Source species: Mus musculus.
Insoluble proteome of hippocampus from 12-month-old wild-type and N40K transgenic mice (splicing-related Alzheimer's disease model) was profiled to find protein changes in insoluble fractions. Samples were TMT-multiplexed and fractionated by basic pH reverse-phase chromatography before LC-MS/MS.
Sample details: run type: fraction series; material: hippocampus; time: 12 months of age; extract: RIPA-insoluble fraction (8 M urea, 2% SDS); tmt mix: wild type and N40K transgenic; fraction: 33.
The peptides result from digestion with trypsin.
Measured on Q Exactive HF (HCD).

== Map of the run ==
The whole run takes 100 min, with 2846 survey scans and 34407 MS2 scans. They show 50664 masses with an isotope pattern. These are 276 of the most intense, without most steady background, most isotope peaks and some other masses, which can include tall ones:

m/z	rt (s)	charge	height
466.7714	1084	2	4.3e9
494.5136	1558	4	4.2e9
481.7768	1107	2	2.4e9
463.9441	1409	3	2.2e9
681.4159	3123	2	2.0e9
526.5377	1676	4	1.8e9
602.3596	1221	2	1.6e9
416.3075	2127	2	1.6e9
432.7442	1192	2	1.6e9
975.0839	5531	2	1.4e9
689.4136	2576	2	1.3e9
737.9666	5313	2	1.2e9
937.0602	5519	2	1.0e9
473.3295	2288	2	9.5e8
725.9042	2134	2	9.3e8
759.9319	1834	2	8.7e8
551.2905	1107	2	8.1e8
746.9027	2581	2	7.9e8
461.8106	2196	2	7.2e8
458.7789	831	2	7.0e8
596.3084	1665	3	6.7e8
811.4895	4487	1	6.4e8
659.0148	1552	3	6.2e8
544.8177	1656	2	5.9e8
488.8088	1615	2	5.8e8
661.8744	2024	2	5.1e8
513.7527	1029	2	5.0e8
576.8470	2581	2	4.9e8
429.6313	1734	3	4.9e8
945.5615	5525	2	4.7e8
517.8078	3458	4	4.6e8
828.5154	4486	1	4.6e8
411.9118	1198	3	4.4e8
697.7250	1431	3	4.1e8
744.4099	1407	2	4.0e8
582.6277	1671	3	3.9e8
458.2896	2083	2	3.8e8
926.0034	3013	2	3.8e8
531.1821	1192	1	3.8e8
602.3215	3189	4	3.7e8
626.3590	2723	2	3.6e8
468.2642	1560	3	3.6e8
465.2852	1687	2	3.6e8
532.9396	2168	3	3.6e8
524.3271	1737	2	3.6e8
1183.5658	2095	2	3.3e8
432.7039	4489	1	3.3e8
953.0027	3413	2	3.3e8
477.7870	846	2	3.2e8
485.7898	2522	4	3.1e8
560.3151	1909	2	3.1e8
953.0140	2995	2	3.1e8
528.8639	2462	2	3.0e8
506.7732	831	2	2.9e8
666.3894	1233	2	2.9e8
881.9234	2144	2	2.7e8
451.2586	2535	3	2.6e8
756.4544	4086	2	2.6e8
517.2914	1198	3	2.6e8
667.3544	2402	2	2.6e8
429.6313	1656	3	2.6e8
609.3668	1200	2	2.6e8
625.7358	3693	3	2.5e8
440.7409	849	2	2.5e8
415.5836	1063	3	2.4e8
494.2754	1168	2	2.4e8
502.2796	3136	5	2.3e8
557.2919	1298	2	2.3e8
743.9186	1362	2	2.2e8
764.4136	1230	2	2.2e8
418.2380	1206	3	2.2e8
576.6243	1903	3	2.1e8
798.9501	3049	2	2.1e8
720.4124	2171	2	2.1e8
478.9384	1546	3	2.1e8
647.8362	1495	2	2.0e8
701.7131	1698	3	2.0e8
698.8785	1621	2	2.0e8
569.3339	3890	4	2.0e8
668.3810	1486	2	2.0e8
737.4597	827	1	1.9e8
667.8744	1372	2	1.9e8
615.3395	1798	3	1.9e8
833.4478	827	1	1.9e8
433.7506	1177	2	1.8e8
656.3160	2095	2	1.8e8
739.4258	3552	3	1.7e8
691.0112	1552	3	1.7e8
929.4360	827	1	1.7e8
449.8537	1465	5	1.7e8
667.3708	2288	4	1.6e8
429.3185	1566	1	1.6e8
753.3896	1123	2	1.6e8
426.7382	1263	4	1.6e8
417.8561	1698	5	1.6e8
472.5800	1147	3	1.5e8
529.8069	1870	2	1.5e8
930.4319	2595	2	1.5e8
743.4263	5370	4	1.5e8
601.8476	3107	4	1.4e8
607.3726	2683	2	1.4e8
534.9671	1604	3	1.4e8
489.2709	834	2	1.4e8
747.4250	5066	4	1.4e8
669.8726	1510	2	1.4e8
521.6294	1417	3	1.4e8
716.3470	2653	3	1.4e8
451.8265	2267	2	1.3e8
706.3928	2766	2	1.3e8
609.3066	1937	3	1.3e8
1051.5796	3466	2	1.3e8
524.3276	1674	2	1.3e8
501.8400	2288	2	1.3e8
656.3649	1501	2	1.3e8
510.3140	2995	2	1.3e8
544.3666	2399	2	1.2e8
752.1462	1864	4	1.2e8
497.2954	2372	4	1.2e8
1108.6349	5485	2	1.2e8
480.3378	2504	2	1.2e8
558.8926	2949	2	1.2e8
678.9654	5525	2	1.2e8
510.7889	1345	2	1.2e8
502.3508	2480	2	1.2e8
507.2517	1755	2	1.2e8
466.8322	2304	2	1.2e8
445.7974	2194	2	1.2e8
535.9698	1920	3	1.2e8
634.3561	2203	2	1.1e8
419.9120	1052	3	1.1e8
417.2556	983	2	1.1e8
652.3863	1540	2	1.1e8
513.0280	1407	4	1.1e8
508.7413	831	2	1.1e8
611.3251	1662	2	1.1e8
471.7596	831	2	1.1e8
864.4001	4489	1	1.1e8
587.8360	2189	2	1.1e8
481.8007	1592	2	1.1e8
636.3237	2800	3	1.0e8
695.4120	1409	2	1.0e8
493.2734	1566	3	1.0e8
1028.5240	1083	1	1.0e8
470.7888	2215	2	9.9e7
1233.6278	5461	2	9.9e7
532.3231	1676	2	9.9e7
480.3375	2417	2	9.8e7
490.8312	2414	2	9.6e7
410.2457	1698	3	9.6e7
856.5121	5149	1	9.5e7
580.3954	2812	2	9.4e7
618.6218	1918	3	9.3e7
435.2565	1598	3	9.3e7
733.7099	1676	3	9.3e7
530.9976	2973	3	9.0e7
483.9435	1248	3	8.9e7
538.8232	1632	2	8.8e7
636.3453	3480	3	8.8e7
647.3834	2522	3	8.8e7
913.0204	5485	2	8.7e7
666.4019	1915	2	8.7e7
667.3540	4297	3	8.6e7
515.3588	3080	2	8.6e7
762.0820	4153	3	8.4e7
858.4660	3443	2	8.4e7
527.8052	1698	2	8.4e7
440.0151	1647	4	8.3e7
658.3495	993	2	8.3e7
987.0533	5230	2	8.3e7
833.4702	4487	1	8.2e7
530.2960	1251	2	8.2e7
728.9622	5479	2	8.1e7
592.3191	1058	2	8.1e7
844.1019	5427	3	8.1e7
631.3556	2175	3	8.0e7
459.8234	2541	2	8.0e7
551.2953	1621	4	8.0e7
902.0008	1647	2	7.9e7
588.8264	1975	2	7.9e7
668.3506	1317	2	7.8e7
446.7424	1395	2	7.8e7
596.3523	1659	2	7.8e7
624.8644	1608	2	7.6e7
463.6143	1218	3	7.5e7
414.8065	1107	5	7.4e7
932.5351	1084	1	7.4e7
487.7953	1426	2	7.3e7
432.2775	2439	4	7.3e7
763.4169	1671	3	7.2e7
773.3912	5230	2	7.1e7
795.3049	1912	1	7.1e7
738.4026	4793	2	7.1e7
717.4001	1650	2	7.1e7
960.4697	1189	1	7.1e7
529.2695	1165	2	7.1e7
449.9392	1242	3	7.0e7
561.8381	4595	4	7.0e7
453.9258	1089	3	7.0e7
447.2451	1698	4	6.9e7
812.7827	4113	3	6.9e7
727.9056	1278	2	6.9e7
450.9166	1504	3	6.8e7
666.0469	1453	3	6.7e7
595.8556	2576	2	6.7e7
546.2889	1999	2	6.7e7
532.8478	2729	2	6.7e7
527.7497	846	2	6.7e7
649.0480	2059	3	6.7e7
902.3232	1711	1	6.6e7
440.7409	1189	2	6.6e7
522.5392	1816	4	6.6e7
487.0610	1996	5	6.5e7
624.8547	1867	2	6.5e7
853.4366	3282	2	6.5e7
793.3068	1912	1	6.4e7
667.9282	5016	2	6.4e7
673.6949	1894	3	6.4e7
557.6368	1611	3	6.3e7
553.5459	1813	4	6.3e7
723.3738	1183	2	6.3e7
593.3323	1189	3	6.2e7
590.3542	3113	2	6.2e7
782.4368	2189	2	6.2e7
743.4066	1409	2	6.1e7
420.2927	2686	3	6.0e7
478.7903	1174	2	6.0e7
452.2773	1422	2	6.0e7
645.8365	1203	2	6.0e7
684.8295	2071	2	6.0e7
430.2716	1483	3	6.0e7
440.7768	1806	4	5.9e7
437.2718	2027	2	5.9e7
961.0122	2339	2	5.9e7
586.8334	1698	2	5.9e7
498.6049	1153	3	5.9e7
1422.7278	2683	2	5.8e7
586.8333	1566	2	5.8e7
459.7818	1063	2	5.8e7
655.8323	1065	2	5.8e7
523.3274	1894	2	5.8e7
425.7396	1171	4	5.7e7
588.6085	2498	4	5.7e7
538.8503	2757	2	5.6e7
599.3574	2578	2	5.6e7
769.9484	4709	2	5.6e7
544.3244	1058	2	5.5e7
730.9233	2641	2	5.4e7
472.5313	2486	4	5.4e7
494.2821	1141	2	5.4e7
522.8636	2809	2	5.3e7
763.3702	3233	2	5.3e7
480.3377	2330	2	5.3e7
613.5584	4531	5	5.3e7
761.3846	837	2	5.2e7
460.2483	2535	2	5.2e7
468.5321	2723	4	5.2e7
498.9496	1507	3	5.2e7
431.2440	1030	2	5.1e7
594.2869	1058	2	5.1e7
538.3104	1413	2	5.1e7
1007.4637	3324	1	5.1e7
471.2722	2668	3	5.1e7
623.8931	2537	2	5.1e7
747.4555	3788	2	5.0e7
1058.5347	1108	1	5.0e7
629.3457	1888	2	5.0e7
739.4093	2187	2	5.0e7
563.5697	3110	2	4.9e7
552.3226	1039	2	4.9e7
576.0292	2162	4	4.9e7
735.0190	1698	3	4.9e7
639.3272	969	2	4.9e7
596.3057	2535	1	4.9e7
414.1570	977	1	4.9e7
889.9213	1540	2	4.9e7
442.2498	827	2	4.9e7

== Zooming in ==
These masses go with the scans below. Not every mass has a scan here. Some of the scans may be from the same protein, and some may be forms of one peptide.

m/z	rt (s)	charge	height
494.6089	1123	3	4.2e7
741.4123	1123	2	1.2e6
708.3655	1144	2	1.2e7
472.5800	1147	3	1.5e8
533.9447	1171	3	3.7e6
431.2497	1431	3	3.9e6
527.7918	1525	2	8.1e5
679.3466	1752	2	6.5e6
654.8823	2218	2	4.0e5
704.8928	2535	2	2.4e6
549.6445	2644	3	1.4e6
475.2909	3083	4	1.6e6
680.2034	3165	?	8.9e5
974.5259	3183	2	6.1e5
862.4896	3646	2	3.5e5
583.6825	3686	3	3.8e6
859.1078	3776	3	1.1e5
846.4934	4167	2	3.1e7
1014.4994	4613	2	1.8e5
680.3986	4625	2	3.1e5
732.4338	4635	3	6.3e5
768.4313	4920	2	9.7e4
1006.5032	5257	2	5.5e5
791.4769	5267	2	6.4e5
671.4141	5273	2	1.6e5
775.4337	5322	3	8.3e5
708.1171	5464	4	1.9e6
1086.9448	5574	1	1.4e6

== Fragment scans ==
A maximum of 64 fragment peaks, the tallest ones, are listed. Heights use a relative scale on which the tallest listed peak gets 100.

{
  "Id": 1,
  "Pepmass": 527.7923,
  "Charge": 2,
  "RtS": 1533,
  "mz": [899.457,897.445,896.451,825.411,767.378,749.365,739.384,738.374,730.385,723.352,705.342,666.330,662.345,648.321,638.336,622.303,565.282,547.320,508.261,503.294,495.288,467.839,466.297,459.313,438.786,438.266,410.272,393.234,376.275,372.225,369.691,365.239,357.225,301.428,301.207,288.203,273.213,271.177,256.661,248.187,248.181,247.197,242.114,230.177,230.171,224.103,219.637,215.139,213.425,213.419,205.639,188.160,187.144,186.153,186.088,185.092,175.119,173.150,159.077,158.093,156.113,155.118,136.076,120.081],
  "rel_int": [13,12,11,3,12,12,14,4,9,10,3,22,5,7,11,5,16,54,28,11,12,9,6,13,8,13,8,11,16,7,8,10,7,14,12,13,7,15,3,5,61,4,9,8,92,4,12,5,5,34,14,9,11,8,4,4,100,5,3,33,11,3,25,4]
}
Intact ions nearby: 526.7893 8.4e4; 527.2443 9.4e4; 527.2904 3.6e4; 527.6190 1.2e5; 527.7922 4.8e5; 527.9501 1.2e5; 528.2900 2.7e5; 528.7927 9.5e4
Interpreted peaks:
* 175.119 = y1 +R
* 288.203 = y2 +L
* 547.320 = y5 +GTT
* 662.345 = y6 +D
* 393.234 = b1 +[+229.1629]-Y
* 508.261 = b2 +D
* 565.282 = b3 +G
* 666.330 = b4 +T
* 767.378 = b5 +T
* 158.093 = y1-NH3
* 271.177 = y2-NH3
* 372.225 = y3-NH3
* 648.321 = b4-H2O
* 749.365 = b5-H2O
* 365.239 = a1
* 638.336 = a4
* 739.384 = a5
* 136.076 = imm(Y)
* 230.171 = cleaved tag
Best match: [+229.1629]-YDGTTLR (prob. 0.99)
Protein: Dedicator of cytokinesis protein 1 (Dock1, Q8BUR4)

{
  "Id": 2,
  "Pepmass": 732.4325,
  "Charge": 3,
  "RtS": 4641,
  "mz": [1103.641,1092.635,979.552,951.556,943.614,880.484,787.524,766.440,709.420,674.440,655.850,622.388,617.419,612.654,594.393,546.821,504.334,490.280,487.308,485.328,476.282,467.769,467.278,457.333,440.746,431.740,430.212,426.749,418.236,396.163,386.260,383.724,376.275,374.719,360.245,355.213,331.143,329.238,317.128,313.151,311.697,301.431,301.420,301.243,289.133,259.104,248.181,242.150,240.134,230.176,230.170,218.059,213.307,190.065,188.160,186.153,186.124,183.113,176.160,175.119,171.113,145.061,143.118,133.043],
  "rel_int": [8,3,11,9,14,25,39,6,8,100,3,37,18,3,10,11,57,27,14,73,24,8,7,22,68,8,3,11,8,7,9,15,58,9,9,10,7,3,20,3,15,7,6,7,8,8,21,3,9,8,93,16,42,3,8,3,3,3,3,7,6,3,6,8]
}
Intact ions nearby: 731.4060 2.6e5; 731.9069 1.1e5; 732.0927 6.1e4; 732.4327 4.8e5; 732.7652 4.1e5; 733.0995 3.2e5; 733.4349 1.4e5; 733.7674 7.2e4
Interpreted peaks:
* 376.275 = y1 +K[+229.1629]
* 504.334 = y2 +Q
* 617.419 = y3 +L
* 674.440 = y4 +G
* 787.524 = y5 +I
* 943.614 = y7 +GV
* 1103.641 = y8 +C[+57.0215]
* 329.238 = b1 +[+229.1629]-V
* 386.260 = b2 +G
* 485.328 = b3 +V
* 622.388 = b4 +H
* 311.697 = b4^2+
* 709.420 = b5 +S
* 355.213 = b5^2+
* 766.440 = b6 +G
* 383.724 = b6^2+
* 880.484 = b7 +N
* 440.746 = b7^2+
* 979.552 = b8 +V
* 490.280 = b8^2+
* 1092.635 = b9 +L
* 546.821 = b9^2+
* 487.308 = y2-NH3
* 374.719 = b6-H2O^2+
* 431.740 = b7-H2O^2+
* 301.243 = a1
* 457.333 = a3
* 594.393 = a4
* 951.556 = a8
* 143.118 = internal IG-CO
* 145.061 = internal SG
* 171.113 = internal IG
* 190.065 = internal C[+57.0215]G-CO
* 218.059 = internal C[+57.0215]G
* 242.150 = internal LQ
* 259.104 = internal SGN
* 317.128 = internal C[+57.0215]GV
* 331.143 = internal LC[+57.0215]G
* 396.163 = internal HSGN
* 430.212 = internal VLC[+57.0215]G
* 133.043 = imm(C(cam))
* 230.170 = cleaved tag
Best match: [+229.1629]-VGVHSGNVLC[+57.0215]GVIGLQK[+229.1629] (prob. 0.99)
Protein: Adenylate cyclase type 2 (Adcy2, Q80TL1)

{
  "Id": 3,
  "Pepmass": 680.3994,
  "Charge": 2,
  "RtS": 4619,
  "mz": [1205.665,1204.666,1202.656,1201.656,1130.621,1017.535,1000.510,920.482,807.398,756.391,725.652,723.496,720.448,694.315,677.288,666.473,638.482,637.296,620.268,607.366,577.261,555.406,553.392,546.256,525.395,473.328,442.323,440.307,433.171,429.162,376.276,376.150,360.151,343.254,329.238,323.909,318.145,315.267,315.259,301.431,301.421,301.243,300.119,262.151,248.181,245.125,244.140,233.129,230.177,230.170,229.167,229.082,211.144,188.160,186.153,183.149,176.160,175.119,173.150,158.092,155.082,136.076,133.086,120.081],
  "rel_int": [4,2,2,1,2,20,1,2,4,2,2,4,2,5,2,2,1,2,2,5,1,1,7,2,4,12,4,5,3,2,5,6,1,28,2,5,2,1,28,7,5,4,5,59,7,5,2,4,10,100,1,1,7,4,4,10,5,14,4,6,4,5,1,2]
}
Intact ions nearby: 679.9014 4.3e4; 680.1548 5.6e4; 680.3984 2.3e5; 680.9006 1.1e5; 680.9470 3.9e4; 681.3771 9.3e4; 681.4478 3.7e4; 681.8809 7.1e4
Interpreted peaks:
* 175.119 = y1 +R
* 262.151 = y2 +S
* 637.296 = y5 +PYD
* 694.315 = y6 +G
* 807.398 = y7 +L
* 920.482 = y8 +L
* 1017.535 = y9 +P
* 343.254 = b1 +[+229.1629]-L
* 440.307 = b2 +P
* 553.392 = b3 +L
* 666.473 = b4 +L
* 723.496 = b5 +G
* 158.092 = y1-NH3
* 244.140 = y2-H2O
* 245.125 = y2-NH3
* 360.151 = y3-NH3
* 620.268 = y5-NH3
* 677.288 = y6-NH3
* 1000.510 = y9-NH3
* 315.259 = a1
* 525.395 = a3
* 638.482 = a4
* 155.082 = internal GP
* 183.149 = internal PL-CO
* 211.144 = internal PL
* 318.145 = internal GPY
* 376.150 = internal PYD
* 433.171 = internal GPYD
* 136.076 = imm(Y)
* 230.170 = cleaved tag
Best match: [+229.1629]-LPLLGPYDSR (prob. 0.99)
Protein: Histone deacetylase 5 (Hdac5, Q9Z2V6)

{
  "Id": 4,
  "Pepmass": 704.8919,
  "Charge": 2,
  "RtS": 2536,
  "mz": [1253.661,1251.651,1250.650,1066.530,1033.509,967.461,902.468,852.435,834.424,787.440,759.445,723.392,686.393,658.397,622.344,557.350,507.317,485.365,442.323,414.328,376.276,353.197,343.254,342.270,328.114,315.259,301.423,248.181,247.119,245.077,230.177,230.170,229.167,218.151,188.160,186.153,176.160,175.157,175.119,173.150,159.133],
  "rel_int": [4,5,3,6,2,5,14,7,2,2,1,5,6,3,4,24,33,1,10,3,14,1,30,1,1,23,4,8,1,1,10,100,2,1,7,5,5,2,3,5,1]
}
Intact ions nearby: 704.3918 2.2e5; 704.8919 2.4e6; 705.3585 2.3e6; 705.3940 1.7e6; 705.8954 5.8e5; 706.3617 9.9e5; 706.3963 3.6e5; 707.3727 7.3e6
Interpreted peaks:
* 376.276 = y1 +K[+229.1629]
* 507.317 = y2 +M
* 622.344 = y3 +D
* 723.392 = y4 +T
* 852.435 = y5 +E
* 967.461 = y6 +D
* 1066.530 = y7 +V
* 343.254 = b1 +[+229.1629]-I
* 442.323 = b2 +V
* 557.350 = b3 +D
* 686.393 = b4 +E
* 787.440 = b5 +T
* 902.468 = b6 +D
* 1033.509 = b7 +M
* 353.197 = y4-H2O^2+
* 834.424 = y5-H2O
* 315.259 = a1
* 414.328 = a2
* 658.397 = a4
* 759.445 = a5
* 245.077 = internal DE
* 230.170 = cleaved tag
Best match: [+229.1629]-IVDETDMK[+229.1629] (prob. 0.99)
Protein: Phospholipase D1 (Pld1, Q9Z280)

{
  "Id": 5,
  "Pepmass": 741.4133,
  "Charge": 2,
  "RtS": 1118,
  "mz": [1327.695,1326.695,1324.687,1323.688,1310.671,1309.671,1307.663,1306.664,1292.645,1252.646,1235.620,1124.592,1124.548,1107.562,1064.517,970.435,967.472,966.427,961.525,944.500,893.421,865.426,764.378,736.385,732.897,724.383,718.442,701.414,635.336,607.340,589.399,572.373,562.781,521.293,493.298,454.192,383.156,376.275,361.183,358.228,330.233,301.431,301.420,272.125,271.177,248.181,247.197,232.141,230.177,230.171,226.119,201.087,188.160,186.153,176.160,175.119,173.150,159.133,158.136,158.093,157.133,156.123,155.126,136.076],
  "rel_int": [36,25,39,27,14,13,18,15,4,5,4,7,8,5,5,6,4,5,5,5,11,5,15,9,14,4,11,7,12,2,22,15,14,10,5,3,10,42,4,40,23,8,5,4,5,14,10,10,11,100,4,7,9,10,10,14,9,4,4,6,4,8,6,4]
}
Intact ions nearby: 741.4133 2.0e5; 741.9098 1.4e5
Interpreted peaks:
* 376.275 = y1 +K[+229.1629]
* 589.399 = y3 +GR
* 718.442 = y4 +E
* 961.525 = y6 +NE
* 1124.592 = y7 +Y
* 358.228 = b1 +[+229.1629]-Q
* 521.293 = b2 +Y
* 635.336 = b3 +N
* 764.378 = b4 +E
* 893.421 = b5 +E
* 572.373 = y3-NH3
* 701.414 = y4-NH3
* 944.500 = y6-NH3
* 1107.562 = y7-NH3
* 330.233 = a1
* 493.298 = a2
* 607.340 = a3
* 736.385 = a4
* 865.426 = a5
* 732.897 = parent-NH3^2+
* 136.076 = imm(Y)
* 230.171 = cleaved tag
Best match: [+229.1629]-QYNEEGRK[+229.1629] (prob. 0.99)
Protein: Heterogeneous nuclear ribonucleoprotein U-like protein 1 (Hnrnpul1, Q8VDM6)

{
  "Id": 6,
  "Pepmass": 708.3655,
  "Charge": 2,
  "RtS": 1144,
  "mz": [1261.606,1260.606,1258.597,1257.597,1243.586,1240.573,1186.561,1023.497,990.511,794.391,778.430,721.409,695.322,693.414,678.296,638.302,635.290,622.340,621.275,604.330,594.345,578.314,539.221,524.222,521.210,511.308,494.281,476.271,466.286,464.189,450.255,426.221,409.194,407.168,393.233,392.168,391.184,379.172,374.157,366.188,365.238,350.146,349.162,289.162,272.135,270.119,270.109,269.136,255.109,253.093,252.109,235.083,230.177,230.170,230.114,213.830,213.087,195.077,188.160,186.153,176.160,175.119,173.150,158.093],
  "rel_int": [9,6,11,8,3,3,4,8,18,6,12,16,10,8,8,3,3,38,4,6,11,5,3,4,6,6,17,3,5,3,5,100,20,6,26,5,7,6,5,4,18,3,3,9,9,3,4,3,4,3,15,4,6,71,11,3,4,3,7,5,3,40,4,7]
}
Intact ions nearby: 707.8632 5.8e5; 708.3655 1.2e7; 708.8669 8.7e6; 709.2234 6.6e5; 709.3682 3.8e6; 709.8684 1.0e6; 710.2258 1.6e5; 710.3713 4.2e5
Interpreted peaks:
* 175.119 = y1 +R
* 289.162 = y2 +N
* 426.221 = y3 +H
* 638.302 = y5 +PD
* 695.322 = y6 +G
* 794.391 = y7 +V
* 1023.497 = y9 +TQ
* 393.233 = b1 +[+229.1629]-Y
* 494.281 = b2 +T
* 622.340 = b3 +Q
* 721.409 = b4 +V
* 778.430 = b5 +G
* 990.511 = b7 +PD
* 158.093 = y1-NH3
* 272.135 = y2-NH3
* 409.194 = y3-NH3
* 524.222 = y4-NH3
* 621.275 = y5-NH3
* 678.296 = y6-NH3
* 476.271 = b2-H2O
* 604.330 = b3-H2O
* 365.238 = a1
* 466.286 = a2
* 594.345 = a3
* 693.414 = a4
* 213.087 = internal PD
* 230.114 = internal TQ
* 252.109 = internal HN
* 253.093 = internal DH
* 270.109 = internal GPD
* 350.146 = internal PDH
* 407.168 = internal GPDH
* 464.189 = internal PDHN
* 230.170 = cleaved tag
Best match: [+229.1629]-YTQVGPDHNR (prob. 0.99)
Protein: ATP-dependent RNA helicase A (Dhx9, O70133)

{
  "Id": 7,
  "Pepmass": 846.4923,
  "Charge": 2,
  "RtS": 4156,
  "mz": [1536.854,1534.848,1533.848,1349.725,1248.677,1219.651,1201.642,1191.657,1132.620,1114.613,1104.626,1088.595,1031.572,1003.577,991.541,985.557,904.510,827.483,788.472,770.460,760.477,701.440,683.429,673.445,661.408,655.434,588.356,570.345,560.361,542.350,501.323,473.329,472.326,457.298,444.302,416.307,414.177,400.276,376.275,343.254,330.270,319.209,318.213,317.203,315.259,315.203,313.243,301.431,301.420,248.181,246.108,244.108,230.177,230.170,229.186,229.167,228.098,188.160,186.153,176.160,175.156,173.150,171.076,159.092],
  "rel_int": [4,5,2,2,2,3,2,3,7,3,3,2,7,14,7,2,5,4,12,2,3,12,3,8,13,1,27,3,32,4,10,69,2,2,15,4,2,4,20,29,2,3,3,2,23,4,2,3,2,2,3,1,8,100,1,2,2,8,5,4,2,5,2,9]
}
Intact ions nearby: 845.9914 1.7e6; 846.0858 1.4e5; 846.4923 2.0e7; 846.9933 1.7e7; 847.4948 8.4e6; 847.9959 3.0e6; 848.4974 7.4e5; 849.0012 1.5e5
Interpreted peaks:
* 376.275 = y1 +K[+229.1629]
* 473.329 = y2 +P
* 560.361 = y3 +S
* 661.408 = y4 +T
* 904.510 = y6 +GW
* 991.541 = y7 +S
* 1104.626 = y8 +L
* 1191.657 = y9 +S
* 1248.677 = y10 +G
* 1349.725 = y11 +T
* 343.254 = b1 +[+229.1629]-L
* 444.302 = b2 +T
* 501.323 = b3 +G
* 588.356 = b4 +S
* 701.440 = b5 +L
* 788.472 = b6 +S
* 1031.572 = b8 +GW
* 1132.620 = b9 +T
* 1219.651 = b10 +S
* 542.350 = y3-H2O
* 570.345 = b4-H2O
* 683.429 = b5-H2O
* 770.460 = b6-H2O
* 827.483 = b7-H2O
* 1114.613 = b9-H2O
* 1201.642 = b10-H2O
* 315.259 = a1
* 416.307 = a2
* 673.445 = a5
* 760.477 = a6
* 1003.577 = a8
* 228.098 = internal TGS-H2O
* 244.108 = internal GW
* 246.108 = internal TGS
* 159.092 = imm(W)
* 230.170 = cleaved tag
Best match: [+229.1629]-LTGSLSGWTSPK[+229.1629] (prob. 0.99)
Protein: Aconitate hydratase, mitochondrial (Aco2, Q99KI0)

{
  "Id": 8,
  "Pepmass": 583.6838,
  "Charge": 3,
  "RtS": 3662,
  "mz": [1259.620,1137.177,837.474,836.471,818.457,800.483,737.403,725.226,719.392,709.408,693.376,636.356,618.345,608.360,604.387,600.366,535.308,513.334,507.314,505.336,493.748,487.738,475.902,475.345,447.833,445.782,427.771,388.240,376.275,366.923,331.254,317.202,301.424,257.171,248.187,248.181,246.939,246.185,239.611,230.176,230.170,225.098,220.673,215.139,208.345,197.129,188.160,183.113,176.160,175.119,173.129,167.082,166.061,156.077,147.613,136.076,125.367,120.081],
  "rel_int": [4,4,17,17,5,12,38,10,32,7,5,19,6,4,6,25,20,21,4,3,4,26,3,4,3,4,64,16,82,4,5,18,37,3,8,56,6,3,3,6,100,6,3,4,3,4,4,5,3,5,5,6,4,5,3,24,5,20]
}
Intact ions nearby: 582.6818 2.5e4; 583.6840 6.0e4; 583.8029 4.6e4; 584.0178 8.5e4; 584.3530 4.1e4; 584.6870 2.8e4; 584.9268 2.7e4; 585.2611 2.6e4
Interpreted peaks:
* 376.275 = y1 +K[+229.1629]
* 513.334 = y2 +H
* 257.171 = y2^2+
* 600.366 = y3 +S
* 800.483 = y5 +TV
* 317.202 = b1 +[+229.1629]-S
* 388.240 = b2 +A
* 535.308 = b3 +F
* 636.356 = b4 +T
* 737.403 = b5 +T
* 836.471 = b6 +V
* 618.345 = b4-H2O
* 719.392 = b5-H2O
* 818.457 = b6-H2O
* 507.314 = a3
* 608.360 = a4
* 709.408 = a5
* 197.129 = internal LT-H2O
* 215.139 = internal LT
* 225.098 = internal SH
* 120.081 = imm(F)
* 230.170 = cleaved tag
* 837.474 = b6 isotope
Best match: [+229.1629]-SAFTTVLTVSHK[+229.1629] (prob. 0.99)
Protein: DmX-like protein 2 (Dmxl2, Q8BPN8)

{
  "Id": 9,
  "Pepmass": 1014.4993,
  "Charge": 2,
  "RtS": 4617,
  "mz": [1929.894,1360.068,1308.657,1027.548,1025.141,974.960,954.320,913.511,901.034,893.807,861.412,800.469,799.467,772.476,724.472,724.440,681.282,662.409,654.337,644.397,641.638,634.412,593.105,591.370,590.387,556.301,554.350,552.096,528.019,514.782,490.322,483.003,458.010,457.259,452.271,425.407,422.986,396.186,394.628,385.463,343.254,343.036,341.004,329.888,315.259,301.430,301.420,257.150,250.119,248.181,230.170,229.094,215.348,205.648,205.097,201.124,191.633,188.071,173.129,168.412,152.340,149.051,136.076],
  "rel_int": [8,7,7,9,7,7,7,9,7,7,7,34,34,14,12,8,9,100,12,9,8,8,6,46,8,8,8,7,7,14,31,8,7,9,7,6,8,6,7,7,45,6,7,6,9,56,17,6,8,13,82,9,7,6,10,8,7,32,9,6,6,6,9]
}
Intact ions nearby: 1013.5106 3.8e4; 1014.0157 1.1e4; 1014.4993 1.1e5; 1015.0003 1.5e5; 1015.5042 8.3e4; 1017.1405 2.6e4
Interpreted peaks:
* 205.097 = y1 +W
* 343.254 = b1 +[+229.1629]-L
* 490.322 = b2 +F
* 591.370 = b3 +T
* 662.409 = b4 +A
* 799.467 = b5 +H
* 913.511 = b6 +N
* 1027.548 = b7 +N
* 644.397 = b4-H2O
* 315.259 = a1
* 634.412 = a4
* 136.076 = imm(Y)
* 230.170 = cleaved tag
* 800.469 = b5 isotope
Best match: [+229.1629]-LFTAHNNM[+15.9949]TNYATVW (prob. 0.99)
Protein: ATP-dependent RNA helicase A (Dhx9, O70133)

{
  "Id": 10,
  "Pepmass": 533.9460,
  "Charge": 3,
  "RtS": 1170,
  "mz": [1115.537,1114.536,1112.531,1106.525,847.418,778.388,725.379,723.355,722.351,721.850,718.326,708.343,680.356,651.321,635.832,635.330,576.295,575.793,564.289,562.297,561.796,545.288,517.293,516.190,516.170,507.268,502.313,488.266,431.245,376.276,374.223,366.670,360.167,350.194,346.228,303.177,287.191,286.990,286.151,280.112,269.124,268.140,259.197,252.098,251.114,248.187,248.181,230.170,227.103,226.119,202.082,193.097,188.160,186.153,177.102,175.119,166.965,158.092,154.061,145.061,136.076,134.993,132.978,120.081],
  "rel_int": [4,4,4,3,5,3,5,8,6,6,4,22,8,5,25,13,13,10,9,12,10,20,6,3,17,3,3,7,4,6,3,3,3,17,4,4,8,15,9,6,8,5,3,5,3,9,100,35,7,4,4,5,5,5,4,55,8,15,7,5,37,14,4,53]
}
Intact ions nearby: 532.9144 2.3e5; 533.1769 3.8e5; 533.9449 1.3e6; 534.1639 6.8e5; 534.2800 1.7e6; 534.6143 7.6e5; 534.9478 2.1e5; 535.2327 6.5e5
Interpreted peaks:
* 175.119 = y1 +R
* 303.177 = y2 +Q
* 507.268 = y4 +GF
* 564.289 = y5 +G
* 651.321 = y6 +S
* 287.191 = b1 +[+229.1629]-G
* 374.223 = b2 +S
* 431.245 = b3 +G
* 488.266 = b4 +G
* 545.288 = b5 +G
* 575.793 = b11^2+
* 158.092 = y1-NH3
* 286.151 = y2-NH3
* 259.197 = a1
* 346.228 = a2
* 517.293 = a5
* 202.082 = internal SGG
* 120.081 = imm(F)
* 136.076 = imm(Y)
* 230.170 = cleaved tag
* 576.295 = b11^2+ isotope
Best match: [+229.1629]-GSGGGYR[+28.0313]GSGGFQR (prob. 0.75)
Protein: ATP-dependent RNA helicase A (Dhx9, O70133), if the peptide is right

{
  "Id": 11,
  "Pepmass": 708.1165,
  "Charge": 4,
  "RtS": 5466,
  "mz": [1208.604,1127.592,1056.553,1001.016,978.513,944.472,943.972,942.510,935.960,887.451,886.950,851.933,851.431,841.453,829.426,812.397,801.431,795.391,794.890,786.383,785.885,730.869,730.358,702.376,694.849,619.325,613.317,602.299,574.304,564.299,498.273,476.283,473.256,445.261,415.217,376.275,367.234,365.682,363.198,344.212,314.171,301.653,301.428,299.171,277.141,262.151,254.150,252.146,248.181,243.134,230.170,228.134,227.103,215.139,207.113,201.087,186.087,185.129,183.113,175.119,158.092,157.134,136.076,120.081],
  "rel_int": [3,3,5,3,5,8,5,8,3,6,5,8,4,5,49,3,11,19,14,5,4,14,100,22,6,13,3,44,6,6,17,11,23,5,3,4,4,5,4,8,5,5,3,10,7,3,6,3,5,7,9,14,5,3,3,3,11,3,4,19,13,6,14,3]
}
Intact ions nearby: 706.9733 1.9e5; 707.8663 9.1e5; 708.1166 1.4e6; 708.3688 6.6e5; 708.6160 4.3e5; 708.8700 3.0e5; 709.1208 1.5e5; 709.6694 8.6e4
Interpreted peaks: -
Best match: unassigned

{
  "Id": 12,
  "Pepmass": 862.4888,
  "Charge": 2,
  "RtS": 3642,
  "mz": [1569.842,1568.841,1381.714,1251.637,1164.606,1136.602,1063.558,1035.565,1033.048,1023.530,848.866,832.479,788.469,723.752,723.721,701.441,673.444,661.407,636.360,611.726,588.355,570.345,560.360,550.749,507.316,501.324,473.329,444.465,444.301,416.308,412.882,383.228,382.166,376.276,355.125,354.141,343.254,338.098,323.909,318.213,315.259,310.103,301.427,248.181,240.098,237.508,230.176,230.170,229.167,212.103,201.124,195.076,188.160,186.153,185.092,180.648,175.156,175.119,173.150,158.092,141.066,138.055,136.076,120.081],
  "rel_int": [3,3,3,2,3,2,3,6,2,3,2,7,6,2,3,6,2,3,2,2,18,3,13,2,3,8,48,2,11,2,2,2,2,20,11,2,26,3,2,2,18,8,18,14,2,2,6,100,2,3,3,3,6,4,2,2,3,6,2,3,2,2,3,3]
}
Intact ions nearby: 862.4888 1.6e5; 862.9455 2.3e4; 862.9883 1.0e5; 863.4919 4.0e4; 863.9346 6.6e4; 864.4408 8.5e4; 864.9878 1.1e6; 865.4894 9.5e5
Against scan 7, this peptide measures about 31.99 Da heavier. Shared peaks include that scan's b3, b4, b5, b6, y1, y2, y3 and y4. Shifted by that mass: scan 7's b8 to 1063.558, b9 to 1164.606, b10 to 1251.637, y7 to 1023.530, y11 to 1381.714.
Interpreted peaks:
* 376.276 = y1 +K[+229.1629]
* 473.329 = y2 +P
* 560.360 = y3 +S
* 661.407 = y4 +T
* 1023.530 = y7 +SGW[+31.9898]
* 1381.714 = y11
* 343.254 = b1 +[+229.1629]-L
* 444.301 = b2 +T
* 501.324 = b3 +G
* 588.355 = b4 +S
* 701.441 = b5 +L
* 788.469 = b6 +S
* 1063.558 = b8 +GW[+31.9898]
* 1164.606 = b9 +T
* 1251.637 = b10 +S
* 570.345 = b4-H2O
* 315.259 = a1
* 416.308 = a2
* 673.444 = a5
* 1035.565 = a8
* 185.092 = internal SP
* 201.124 = internal SL
* 230.170 = cleaved tag
Best match: [+229.1629]-LTGSLSGW[+31.9898]TSPK[+229.1629] (prob. 0.90)
Protein: Aconitate hydratase, mitochondrial (Aco2, Q99KI0)

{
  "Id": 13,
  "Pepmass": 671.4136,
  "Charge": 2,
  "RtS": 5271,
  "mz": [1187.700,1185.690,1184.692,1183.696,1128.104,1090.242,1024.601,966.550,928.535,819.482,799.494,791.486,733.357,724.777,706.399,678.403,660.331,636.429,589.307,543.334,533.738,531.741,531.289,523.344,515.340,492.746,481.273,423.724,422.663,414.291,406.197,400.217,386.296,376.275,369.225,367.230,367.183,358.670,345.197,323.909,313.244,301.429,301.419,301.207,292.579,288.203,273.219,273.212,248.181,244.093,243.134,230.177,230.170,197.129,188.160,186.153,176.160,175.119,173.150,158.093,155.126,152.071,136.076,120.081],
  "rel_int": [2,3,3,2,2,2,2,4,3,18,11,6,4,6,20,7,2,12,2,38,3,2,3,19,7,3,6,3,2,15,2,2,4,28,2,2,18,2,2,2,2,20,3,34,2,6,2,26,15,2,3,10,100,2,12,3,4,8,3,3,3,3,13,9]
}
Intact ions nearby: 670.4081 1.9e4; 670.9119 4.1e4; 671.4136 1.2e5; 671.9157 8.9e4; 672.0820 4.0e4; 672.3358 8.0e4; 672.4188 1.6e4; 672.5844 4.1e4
Interpreted peaks:
* 376.275 = y1 +K[+229.1629]
* 523.344 = y2 +F
* 636.429 = y3 +I
* 799.494 = y4 +Y
* 928.535 = y5 +E
* 301.207 = b1 +[+229.1629]-A
* 414.291 = b2 +L
* 543.334 = b3 +E
* 706.399 = b4 +Y
* 819.482 = b5 +I
* 966.550 = b6 +F
* 1024.601 = y6-NH3
* 273.212 = a1
* 386.296 = a2
* 515.340 = a3
* 678.403 = a4
* 791.486 = a5
* 243.134 = internal LE
* 406.197 = internal LEY
* 120.081 = imm(F)
* 136.076 = imm(Y)
* 230.170 = cleaved tag
Best match: [+229.1629]-ALEYIFK[+229.1629] (prob. 0.50) / [+229.1629]-ALEYLFK[+229.1629] (prob. 0.50)
These differ only by I and L, which have the same mass.
Protein: Dedicator of cytokinesis protein 1 (Dock1, Q8BUR4) (or a close relative)

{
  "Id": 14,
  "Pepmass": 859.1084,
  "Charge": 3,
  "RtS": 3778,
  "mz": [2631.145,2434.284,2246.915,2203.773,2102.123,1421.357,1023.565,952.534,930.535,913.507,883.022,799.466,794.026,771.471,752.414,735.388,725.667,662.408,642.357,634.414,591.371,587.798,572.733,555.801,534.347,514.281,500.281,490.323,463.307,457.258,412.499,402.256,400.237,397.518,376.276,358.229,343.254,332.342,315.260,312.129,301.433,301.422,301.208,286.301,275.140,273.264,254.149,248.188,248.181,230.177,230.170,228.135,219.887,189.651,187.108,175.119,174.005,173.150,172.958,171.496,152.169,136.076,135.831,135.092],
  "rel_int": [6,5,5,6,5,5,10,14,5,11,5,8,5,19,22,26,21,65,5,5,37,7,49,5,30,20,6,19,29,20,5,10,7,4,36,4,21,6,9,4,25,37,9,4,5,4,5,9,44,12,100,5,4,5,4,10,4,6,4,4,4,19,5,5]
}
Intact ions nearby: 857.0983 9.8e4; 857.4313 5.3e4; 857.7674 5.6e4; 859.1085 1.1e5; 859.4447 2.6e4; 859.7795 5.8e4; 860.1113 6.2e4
Compared with scan 9, the neutral mass is about 547.32 Da heavier. Shared peaks include scan 9's b1, b2, b3, b4, b5 and b6. Moved by the same mass: that scan's y1 to 752.414 (y4 here).
Interpreted peaks:
* 376.276 = y1 +K[+229.1629]
* 463.307 = y2 +S
* 534.347 = y3 +A
* 752.414 = y4 +W[+31.9898]
* 952.534 = y6 +TV
* 1023.565 = y7 +A
* 343.254 = b1 +[+229.1629]-L
* 490.323 = b2 +F
* 591.371 = b3 +T
* 662.408 = b4 +A
* 799.466 = b5 +H
* 400.237 = b5^2+
* 913.507 = b6 +N
* 457.258 = b6^2+
* 514.281 = b7^2+ +N
* 587.798 = b8^2+ +M[+15.9949]
* 735.388 = y4-NH3
* 315.260 = a1
* 634.414 = a4
* 771.471 = a5
* 136.076 = imm(Y)
* 230.170 = cleaved tag
Best match: [+229.1629]-LFTAHNNM[+15.9949]TNYATVW[+31.9898]ASK[+229.1629] (prob. 0.90)
Protein: ATP-dependent RNA helicase A (Dhx9, O70133)

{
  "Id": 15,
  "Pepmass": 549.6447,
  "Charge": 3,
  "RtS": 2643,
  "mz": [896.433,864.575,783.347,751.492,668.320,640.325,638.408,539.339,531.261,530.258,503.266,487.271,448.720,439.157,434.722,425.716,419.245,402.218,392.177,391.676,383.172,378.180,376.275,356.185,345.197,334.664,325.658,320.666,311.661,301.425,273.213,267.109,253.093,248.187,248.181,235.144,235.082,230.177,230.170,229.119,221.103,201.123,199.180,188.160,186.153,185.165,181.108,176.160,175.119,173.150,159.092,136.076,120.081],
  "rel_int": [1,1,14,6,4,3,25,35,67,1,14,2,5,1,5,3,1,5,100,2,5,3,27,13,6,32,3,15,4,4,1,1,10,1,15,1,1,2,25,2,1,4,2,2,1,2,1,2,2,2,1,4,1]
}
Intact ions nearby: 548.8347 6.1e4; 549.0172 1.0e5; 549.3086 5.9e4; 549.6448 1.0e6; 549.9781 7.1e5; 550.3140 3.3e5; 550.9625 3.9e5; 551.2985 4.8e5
Interpreted peaks:
* 376.275 = y1 +K[+229.1629]
* 539.339 = y2 +Y
* 638.408 = y3 +V
* 751.492 = y4 +I
* 864.575 = y5 +L
* 345.197 = b1 +[+229.1629]-D
* 402.218 = b2 +G
* 531.261 = b3 +E
* 668.320 = b4 +H
* 334.664 = b4^2+
* 783.347 = b5 +D
* 392.177 = b5^2+
* 896.433 = b6 +L
* 448.720 = b6^2+
* 325.658 = b4-H2O^2+
* 383.172 = b5-H2O^2+
* 503.266 = a3
* 640.325 = a4
* 201.123 = internal DL-CO
* 229.119 = internal DL
* 253.093 = internal HD
* 267.109 = internal EH
* 439.157 = internal GEHD
* 136.076 = imm(Y)
* 230.170 = cleaved tag
Best match: [+229.1629]-DGEHDLIVYK[+229.1629] (prob. 0.99)
Protein: Dedicator of cytokinesis protein 1 (Dock1, Q8BUR4)

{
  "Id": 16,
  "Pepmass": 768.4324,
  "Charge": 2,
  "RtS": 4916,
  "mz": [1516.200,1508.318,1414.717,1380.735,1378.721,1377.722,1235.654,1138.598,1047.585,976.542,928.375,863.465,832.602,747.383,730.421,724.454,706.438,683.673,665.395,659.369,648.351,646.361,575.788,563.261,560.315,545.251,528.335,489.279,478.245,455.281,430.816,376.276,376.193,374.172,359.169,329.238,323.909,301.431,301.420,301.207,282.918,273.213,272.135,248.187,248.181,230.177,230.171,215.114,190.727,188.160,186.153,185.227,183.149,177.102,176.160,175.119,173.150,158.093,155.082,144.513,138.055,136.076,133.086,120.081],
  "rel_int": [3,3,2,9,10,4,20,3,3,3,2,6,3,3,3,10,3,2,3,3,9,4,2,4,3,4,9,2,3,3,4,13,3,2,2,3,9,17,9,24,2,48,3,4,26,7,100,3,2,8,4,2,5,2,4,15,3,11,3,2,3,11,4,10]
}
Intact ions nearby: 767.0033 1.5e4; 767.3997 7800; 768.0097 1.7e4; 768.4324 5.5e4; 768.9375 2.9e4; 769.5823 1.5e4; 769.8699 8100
Interpreted peaks:
* 175.119 = y1 +R
* 376.193 = y4 +SGG
* 489.279 = y5 +I
* 560.315 = y6 +A
* 730.421 = y8 +GI
* 1138.598 = y12
* 1235.654 = y13 +P
* 301.207 = b1 +[+229.1629]-A
* 455.281 = b3 +PG
* 659.369 = b5 +FG
* 863.465 = b7 +FG
* 976.542 = b8 +I
* 1047.585 = b9 +A
* 158.093 = y1-NH3
* 215.114 = y2-NH3
* 272.135 = y3-NH3
* 359.169 = y4-NH3
* 273.213 = a1
* 563.261 = internal PGFGFG
* 120.081 = imm(F)
* 230.171 = cleaved tag
Best match: [+229.1629]-APGFGFGIAISGGR (prob. 0.99)
Protein: Tight junction protein 1 (Tjp1, P39447)

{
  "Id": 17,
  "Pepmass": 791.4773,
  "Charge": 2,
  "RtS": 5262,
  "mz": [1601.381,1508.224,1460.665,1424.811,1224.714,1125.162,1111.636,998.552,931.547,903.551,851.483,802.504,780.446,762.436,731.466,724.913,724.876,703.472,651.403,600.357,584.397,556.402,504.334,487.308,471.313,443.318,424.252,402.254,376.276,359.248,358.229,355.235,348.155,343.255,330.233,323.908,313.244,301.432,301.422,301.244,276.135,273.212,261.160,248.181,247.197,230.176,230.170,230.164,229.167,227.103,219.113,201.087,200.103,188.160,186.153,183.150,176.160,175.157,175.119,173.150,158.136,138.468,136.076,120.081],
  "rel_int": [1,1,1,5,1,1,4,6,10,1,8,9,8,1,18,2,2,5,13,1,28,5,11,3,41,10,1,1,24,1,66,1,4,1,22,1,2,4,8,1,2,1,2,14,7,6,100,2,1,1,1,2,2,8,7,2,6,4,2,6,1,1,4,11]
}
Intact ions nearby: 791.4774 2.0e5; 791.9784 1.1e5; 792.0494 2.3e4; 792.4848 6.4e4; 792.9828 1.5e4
Interpreted peaks:
* 376.276 = y1 +K[+229.1629]
* 504.334 = y2 +Q
* 651.403 = y3 +F
* 780.446 = y4 +E
* 851.483 = y5 +A
* 998.552 = y6 +F
* 1111.636 = y7 +L
* 1224.714 = y8 +L
* 358.229 = b1 +[+229.1629]-Q
* 471.313 = b2 +L
* 584.397 = b3 +L
* 731.466 = b4 +F
* 802.504 = b5 +A
* 931.547 = b6 +E
* 359.248 = y1-NH3
* 487.308 = y2-NH3
* 762.436 = y4-H2O
* 330.233 = a1
* 443.318 = a2
* 556.402 = a3
* 703.472 = a4
* 903.551 = a6
* 201.087 = internal AE
* 219.113 = internal FA
* 261.160 = internal LF
* 276.135 = internal FQ
* 348.155 = internal FAE
* 120.081 = imm(F)
* 230.170 = cleaved tag
Best match: [+229.1629]-QLLFAEFQK[+229.1629] (prob. 0.99)
Protein: Histone deacetylase 5 (Hdac5, Q9Z2V6)

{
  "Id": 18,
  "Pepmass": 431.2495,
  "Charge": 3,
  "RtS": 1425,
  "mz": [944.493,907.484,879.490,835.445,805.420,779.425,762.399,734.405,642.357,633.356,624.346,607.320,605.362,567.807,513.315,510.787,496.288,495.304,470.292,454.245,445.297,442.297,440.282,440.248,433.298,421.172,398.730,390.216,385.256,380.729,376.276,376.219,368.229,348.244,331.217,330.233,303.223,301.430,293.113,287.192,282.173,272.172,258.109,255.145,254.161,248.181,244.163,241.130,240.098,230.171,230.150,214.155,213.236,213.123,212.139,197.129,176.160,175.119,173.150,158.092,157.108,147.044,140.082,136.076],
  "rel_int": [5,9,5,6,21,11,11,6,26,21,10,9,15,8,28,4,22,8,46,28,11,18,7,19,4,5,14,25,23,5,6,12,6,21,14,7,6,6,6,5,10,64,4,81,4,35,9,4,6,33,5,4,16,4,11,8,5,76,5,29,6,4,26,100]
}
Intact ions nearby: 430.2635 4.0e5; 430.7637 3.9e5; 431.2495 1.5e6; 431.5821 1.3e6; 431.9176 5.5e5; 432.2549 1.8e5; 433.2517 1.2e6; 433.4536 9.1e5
Interpreted peaks:
* 175.119 = y1 +R
* 272.172 = y2 +P
* 385.256 = y3 +L
* 513.315 = y4 +Q
* 642.357 = y5 +E
* 805.420 = y6 +Y
* 331.217 = b1 +[+229.1629]-T
* 244.163 = b2^2+ +R
* 779.425 = b4 +YE
* 390.216 = b4^2+
* 907.484 = b5 +Q
* 454.245 = b5^2+
* 510.787 = b6^2+ +L
* 157.108 = y1-H2O
* 158.092 = y1-NH3
* 254.161 = y2-H2O
* 255.145 = y2-NH3
* 368.229 = y3-NH3
* 495.304 = y4-H2O
* 496.288 = y4-NH3
* 624.346 = y5-H2O
* 944.493 = y7-NH3
* 470.292 = b2-NH3
* 633.356 = b3-NH3
* 762.399 = b4-NH3
* 303.223 = a1
* 879.490 = a5
* 240.098 = internal EQ-H2O
* 258.109 = internal EQ
* 293.113 = internal YE
* 421.172 = internal YEQ
* 136.076 = imm(Y)
* 230.171 = cleaved tag
Best match: [+229.1629]-TRYEQLPR (prob. 0.99)
Protein: Tight junction protein 1 (Tjp1, P39447)

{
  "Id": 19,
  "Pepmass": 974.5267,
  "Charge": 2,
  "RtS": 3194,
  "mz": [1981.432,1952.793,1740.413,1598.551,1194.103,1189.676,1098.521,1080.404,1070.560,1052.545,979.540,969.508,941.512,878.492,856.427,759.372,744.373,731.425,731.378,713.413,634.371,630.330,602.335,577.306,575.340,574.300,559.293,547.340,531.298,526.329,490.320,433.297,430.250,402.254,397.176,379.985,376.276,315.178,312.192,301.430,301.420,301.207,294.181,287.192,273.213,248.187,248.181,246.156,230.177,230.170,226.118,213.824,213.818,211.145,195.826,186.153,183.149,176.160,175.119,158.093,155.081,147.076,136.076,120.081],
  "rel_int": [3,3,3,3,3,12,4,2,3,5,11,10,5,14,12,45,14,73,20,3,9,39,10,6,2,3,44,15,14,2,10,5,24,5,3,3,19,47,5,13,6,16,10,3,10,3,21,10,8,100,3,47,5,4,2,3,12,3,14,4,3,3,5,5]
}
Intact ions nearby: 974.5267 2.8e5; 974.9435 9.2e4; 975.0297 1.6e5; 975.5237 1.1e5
Interpreted peaks:
* 376.276 = y1 +K[+229.1629]
* 433.297 = y2 +G
* 490.320 = y3 +G
* 547.340 = y4 +G
* 634.371 = y5 +S
* 731.425 = y6 +P
* 878.492 = y7 +F
* 979.540 = y8 +T
* 1189.676 = y10 +PI
* 301.207 = b1 +[+229.1629]-A
* 430.250 = b2 +E
* 559.293 = b3 +E
* 630.330 = b4 +A
* 759.372 = b5 +E
* 856.427 = b6 +P
* 969.508 = b7 +I
* 1070.560 = b8 +T
* 713.413 = y6-H2O
* 1052.545 = b8-H2O
* 273.213 = a1
* 402.254 = a2
* 531.298 = a3
* 602.335 = a4
* 731.378 = a5
* 941.512 = a7
* 183.149 = internal PI-CO
* 211.145 = internal PI
* 294.181 = internal PIT-H2O
* 312.192 = internal PIT
* 120.081 = imm(F)
* 230.170 = cleaved tag
Best match: [+229.1629]-AEEAEPITFPSGGGK[+229.1629] (prob. 0.99)
Protein: Striatin-3 (Strn3, Q9ERG2)

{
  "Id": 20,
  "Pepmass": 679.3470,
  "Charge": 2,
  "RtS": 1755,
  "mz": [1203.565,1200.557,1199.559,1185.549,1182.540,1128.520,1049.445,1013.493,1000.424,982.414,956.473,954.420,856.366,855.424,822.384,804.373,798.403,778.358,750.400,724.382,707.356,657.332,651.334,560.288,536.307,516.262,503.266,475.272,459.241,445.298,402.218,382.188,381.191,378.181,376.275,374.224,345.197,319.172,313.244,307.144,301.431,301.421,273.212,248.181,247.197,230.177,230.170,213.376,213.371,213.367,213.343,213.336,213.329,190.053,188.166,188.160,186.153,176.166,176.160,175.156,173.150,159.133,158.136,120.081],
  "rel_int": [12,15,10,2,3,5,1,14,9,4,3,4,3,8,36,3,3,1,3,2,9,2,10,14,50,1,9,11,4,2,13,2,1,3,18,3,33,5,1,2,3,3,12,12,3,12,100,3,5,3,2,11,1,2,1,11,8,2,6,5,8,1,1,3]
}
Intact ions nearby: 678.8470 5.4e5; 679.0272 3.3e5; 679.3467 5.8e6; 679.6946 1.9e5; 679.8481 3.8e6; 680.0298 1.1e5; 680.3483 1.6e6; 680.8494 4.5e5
Interpreted peaks:
* 376.275 = y1 +K[+229.1629]
* 536.307 = y2 +C[+57.0215]
* 651.334 = y3 +D
* 798.403 = y4 +F
* 855.424 = y5 +G
* 956.473 = y6 +T
* 1013.493 = y7 +G
* 345.197 = b1 +[+229.1629]-D
* 402.218 = b2 +G
* 503.266 = b3 +T
* 560.288 = b4 +G
* 707.356 = b5 +F
* 822.384 = b6 +D
* 982.414 = b7 +C[+57.0215]
* 804.373 = b6-H2O
* 374.224 = a2
* 475.272 = a3
* 954.420 = a7
* 120.081 = imm(F)
* 230.170 = cleaved tag
Best match: [+229.1629]-DGTGFDC[+57.0215]K[+229.1629] (prob. 0.99)
Protein: DmX-like protein 2 (Dmxl2, Q8BPN8)

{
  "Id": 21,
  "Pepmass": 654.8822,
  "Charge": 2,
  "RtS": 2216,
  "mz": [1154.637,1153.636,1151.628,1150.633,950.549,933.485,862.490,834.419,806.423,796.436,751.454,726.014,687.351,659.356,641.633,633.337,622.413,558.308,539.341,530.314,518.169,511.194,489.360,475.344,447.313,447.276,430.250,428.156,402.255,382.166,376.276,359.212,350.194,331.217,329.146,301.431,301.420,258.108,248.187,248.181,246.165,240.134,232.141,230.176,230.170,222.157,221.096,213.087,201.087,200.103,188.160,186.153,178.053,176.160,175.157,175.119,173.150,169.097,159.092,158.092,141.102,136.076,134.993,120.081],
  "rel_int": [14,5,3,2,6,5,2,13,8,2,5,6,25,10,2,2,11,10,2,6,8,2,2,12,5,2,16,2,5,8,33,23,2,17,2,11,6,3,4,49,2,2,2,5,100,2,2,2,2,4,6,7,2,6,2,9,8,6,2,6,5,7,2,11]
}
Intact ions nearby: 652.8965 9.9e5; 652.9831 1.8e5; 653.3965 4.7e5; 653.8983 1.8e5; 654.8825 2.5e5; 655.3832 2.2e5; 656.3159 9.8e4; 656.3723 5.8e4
Interpreted peaks:
* 376.276 = y1 +K[+229.1629]
* 475.344 = y2 +V
* 622.413 = y3 +F
* 751.454 = y4 +E
* 950.549 = y6 +AQ
* 359.212 = b1 +[+229.1629]-E
* 430.250 = b2 +A
* 558.308 = b3 +Q
* 687.351 = b4 +E
* 834.419 = b5 +F
* 933.485 = b6 +V
* 862.490 = y5-NH3
* 331.217 = a1
* 402.255 = a2
* 530.314 = a3
* 659.356 = a4
* 806.423 = a5
* 329.146 = internal AQE
* 120.081 = imm(F)
* 230.170 = cleaved tag
Best match: [+229.1629]-EAQEFVK[+229.1629] (prob. 0.99)
Protein: BAI1-associated protein 3 (Baiap3, Q80TT2)

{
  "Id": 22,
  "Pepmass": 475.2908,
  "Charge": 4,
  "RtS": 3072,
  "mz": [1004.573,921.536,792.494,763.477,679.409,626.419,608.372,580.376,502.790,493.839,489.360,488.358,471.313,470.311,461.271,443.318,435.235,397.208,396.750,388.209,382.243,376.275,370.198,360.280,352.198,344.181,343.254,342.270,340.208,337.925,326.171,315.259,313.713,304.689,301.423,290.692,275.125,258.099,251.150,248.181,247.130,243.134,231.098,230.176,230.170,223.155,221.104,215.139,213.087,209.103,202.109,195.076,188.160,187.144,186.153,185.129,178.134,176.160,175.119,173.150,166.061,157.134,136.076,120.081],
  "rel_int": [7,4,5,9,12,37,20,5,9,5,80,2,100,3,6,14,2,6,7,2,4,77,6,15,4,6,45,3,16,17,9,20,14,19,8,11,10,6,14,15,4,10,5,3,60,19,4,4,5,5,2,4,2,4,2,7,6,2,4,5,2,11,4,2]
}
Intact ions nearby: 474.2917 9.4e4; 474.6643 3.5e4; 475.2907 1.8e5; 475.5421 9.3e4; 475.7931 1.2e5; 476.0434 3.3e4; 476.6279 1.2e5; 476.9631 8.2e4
Interpreted peaks:
* 376.275 = y1 +K[+229.1629]
* 489.360 = y2 +L
* 626.419 = y3 +H
* 313.713 = y3^2+
* 763.477 = y4 +H
* 382.243 = y4^2+
* 343.254 = b1 +[+229.1629]-I
* 471.313 = b2 +Q
* 608.372 = b3 +H
* 304.689 = b3^2+
* 679.409 = b4 +A
* 340.208 = b4^2+
* 792.494 = b5 +L
* 396.750 = b5^2+
* 921.536 = b6 +E
* 461.271 = b6^2+
* 1004.573 = b7-H2O
* 502.790 = b7-H2O^2+
* 315.259 = a1
* 443.318 = a2
* 580.376 = a3
* 157.134 = internal AL-CO
* 185.129 = internal AL
* 187.144 = internal TI-CO
* 209.103 = internal HA
* 213.087 = internal ET-H2O
* 215.139 = internal TI
* 223.155 = internal IH-CO
* 231.098 = internal ET
* 243.134 = internal LE
* 247.130 = internal HH-CO
* 251.150 = internal IH
* 275.125 = internal HH
* 326.171 = internal LET-H2O
* 344.181 = internal LET
* 352.198 = internal TIH
* 388.209 = internal IHH
* 230.170 = cleaved tag
Best match: [+229.1629]-IQHALETIHHLK[+229.1629] (prob. 0.99)
Protein: DmX-like protein 2 (Dmxl2, Q8BPN8)

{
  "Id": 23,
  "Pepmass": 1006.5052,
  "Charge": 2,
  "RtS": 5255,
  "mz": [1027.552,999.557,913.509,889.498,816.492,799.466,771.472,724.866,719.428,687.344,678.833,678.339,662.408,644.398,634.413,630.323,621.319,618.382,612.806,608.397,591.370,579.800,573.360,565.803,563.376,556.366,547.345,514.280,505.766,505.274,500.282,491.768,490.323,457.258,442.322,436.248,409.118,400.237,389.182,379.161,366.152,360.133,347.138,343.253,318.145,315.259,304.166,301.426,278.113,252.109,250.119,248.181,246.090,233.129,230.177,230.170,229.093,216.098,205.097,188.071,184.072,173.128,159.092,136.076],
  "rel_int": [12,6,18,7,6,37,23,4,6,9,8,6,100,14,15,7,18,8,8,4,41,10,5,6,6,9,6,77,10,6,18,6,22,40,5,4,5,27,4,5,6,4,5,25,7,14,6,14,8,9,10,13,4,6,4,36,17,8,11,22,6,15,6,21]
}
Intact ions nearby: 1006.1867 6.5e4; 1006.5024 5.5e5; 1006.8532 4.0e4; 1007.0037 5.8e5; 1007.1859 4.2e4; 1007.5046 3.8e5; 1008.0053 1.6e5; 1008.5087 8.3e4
Against scan 9, the neutral mass is about 15.99 Da lighter. Shared peaks include scan 9's b1, b2, b3, b4, b5, b6, b7 and y1.
Interpreted peaks:
* 205.097 = y1 +W
* 304.166 = y2 +V
* 343.253 = b1 +[+229.1629]-L
* 490.323 = b2 +F
* 591.370 = b3 +T
* 662.408 = b4 +A
* 799.466 = b5 +H
* 913.509 = b6 +N
* 1027.552 = b7 +N
* 514.280 = b7^2+
* 579.800 = b8^2+ +M
* 630.323 = b9^2+ +T
* 687.344 = b10^2+ +N
* 573.360 = b3-H2O
* 644.398 = b4-H2O
* 505.274 = b7-H2O^2+
* 505.766 = b7-NH3^2+
* 621.319 = b9-H2O^2+
* 678.339 = b10-H2O^2+
* 678.833 = b10-NH3^2+
* 315.259 = a1
* 563.376 = a3
* 634.413 = a4
* 771.472 = a5
* 999.557 = a7
* 216.098 = internal TN
* 229.093 = internal NN
* 246.090 = internal NM
* 250.119 = internal NY-CO
* 252.109 = internal HN
* 278.113 = internal NY
* 347.138 = internal NMT
* 360.133 = internal NNM
* 366.152 = internal HNN
* 379.161 = internal TNY
* 136.076 = imm(Y)
* 159.092 = imm(W)
* 230.170 = cleaved tag
Best match: [+229.1629]-LFTAHNNMTNYATVW (prob. 0.99)
Protein: ATP-dependent RNA helicase A (Dhx9, O70133)

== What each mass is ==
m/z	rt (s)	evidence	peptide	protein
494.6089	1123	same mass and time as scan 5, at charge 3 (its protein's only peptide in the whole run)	[+229.1629]-QYNEEGRK[+229.1629]	Hnrnpul1 (rests on one peptide)
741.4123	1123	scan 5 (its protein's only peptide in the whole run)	[+229.1629]-QYNEEGRK[+229.1629]	Hnrnpul1 (rests on one peptide)
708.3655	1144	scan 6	[+229.1629]-YTQVGPDHNR	Dhx9
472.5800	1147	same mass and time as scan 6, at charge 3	[+229.1629]-YTQVGPDHNR	Dhx9
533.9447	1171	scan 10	[+229.1629]-GSGGGYR[+28.0313]GSGGFQR (uncertain)	Dhx9, if the peptide is right
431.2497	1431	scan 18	[+229.1629]-TRYEQLPR	Tjp1
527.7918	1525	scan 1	[+229.1629]-YDGTTLR	Dock1
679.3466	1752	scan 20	[+229.1629]-DGTGFDC[+57.0215]K[+229.1629]	Dmxl2
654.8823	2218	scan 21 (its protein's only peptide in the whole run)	[+229.1629]-EAQEFVK[+229.1629]	Baiap3 (rests on one peptide)
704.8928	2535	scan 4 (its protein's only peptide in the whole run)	[+229.1629]-IVDETDMK[+229.1629]	Pld1 (rests on one peptide)
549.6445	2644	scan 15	[+229.1629]-DGEHDLIVYK[+229.1629]	Dock1
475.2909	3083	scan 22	[+229.1629]-IQHALETIHHLK[+229.1629]	Dmxl2
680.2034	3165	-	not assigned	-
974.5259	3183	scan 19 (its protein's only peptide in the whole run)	[+229.1629]-AEEAEPITFPSGGGK[+229.1629]	Strn3 (rests on one peptide)
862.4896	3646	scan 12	[+229.1629]-LTGSLSGW[+31.9898]TSPK[+229.1629]	Aco2
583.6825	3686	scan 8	[+229.1629]-SAFTTVLTVSHK[+229.1629]	Dmxl2
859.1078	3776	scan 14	[+229.1629]-LFTAHNNM[+15.9949]TNYATVW[+31.9898]ASK[+229.1629]	Dhx9
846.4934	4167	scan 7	[+229.1629]-LTGSLSGWTSPK[+229.1629]	Aco2
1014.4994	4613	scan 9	[+229.1629]-LFTAHNNM[+15.9949]TNYATVW	Dhx9
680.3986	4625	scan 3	[+229.1629]-LPLLGPYDSR	Hdac5
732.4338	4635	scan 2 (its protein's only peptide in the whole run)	[+229.1629]-VGVHSGNVLC[+57.0215]GVIGLQK[+229.1629]	Adcy2 (rests on one peptide)
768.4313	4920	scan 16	[+229.1629]-APGFGFGIAISGGR	Tjp1
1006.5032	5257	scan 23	[+229.1629]-LFTAHNNMTNYATVW	Dhx9
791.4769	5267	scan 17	[+229.1629]-QLLFAEFQK[+229.1629]	Hdac5
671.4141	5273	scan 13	[+229.1629]-ALEYIFK[+229.1629] (I or L uncertain)	Dock1 (or a close relative)
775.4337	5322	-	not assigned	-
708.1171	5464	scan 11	not assigned	-
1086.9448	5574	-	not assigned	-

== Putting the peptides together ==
- Scans 1, 13 and 15: 3 peptides of Dedicator of cytokinesis protein 1 (Dock1, Q8BUR4). These scans cover residues 539-555 and 741-747 of its 1865 residues. 1 of the peptides could also come from a close relative.
- Scans 3 and 17: 2 peptides of Histone deacetylase 5 (Hdac5, Q9Z2V6). These scans cover residues 92-100 and 231-240 of its 1113 residues.
- Scans 6, 9, 14 and 23: 3 peptides of ATP-dependent RNA helicase A (Dhx9, O70133). These scans cover residues 202-211 and 740-757 of its 1380 residues. Scan 10 may belong here too.
- Scans 8, 20 and 22: 3 peptides of DmX-like protein 2 (Dmxl2, Q8BPN8). These scans cover residues 305-316, 631-642 and 1781-1788 of its 3032 residues.
- Scans 16 and 18: 2 peptides of Tight junction protein 1 (Tjp1, P39447). These scans cover residues 29-42 and 1143-1150 of its 1745 residues.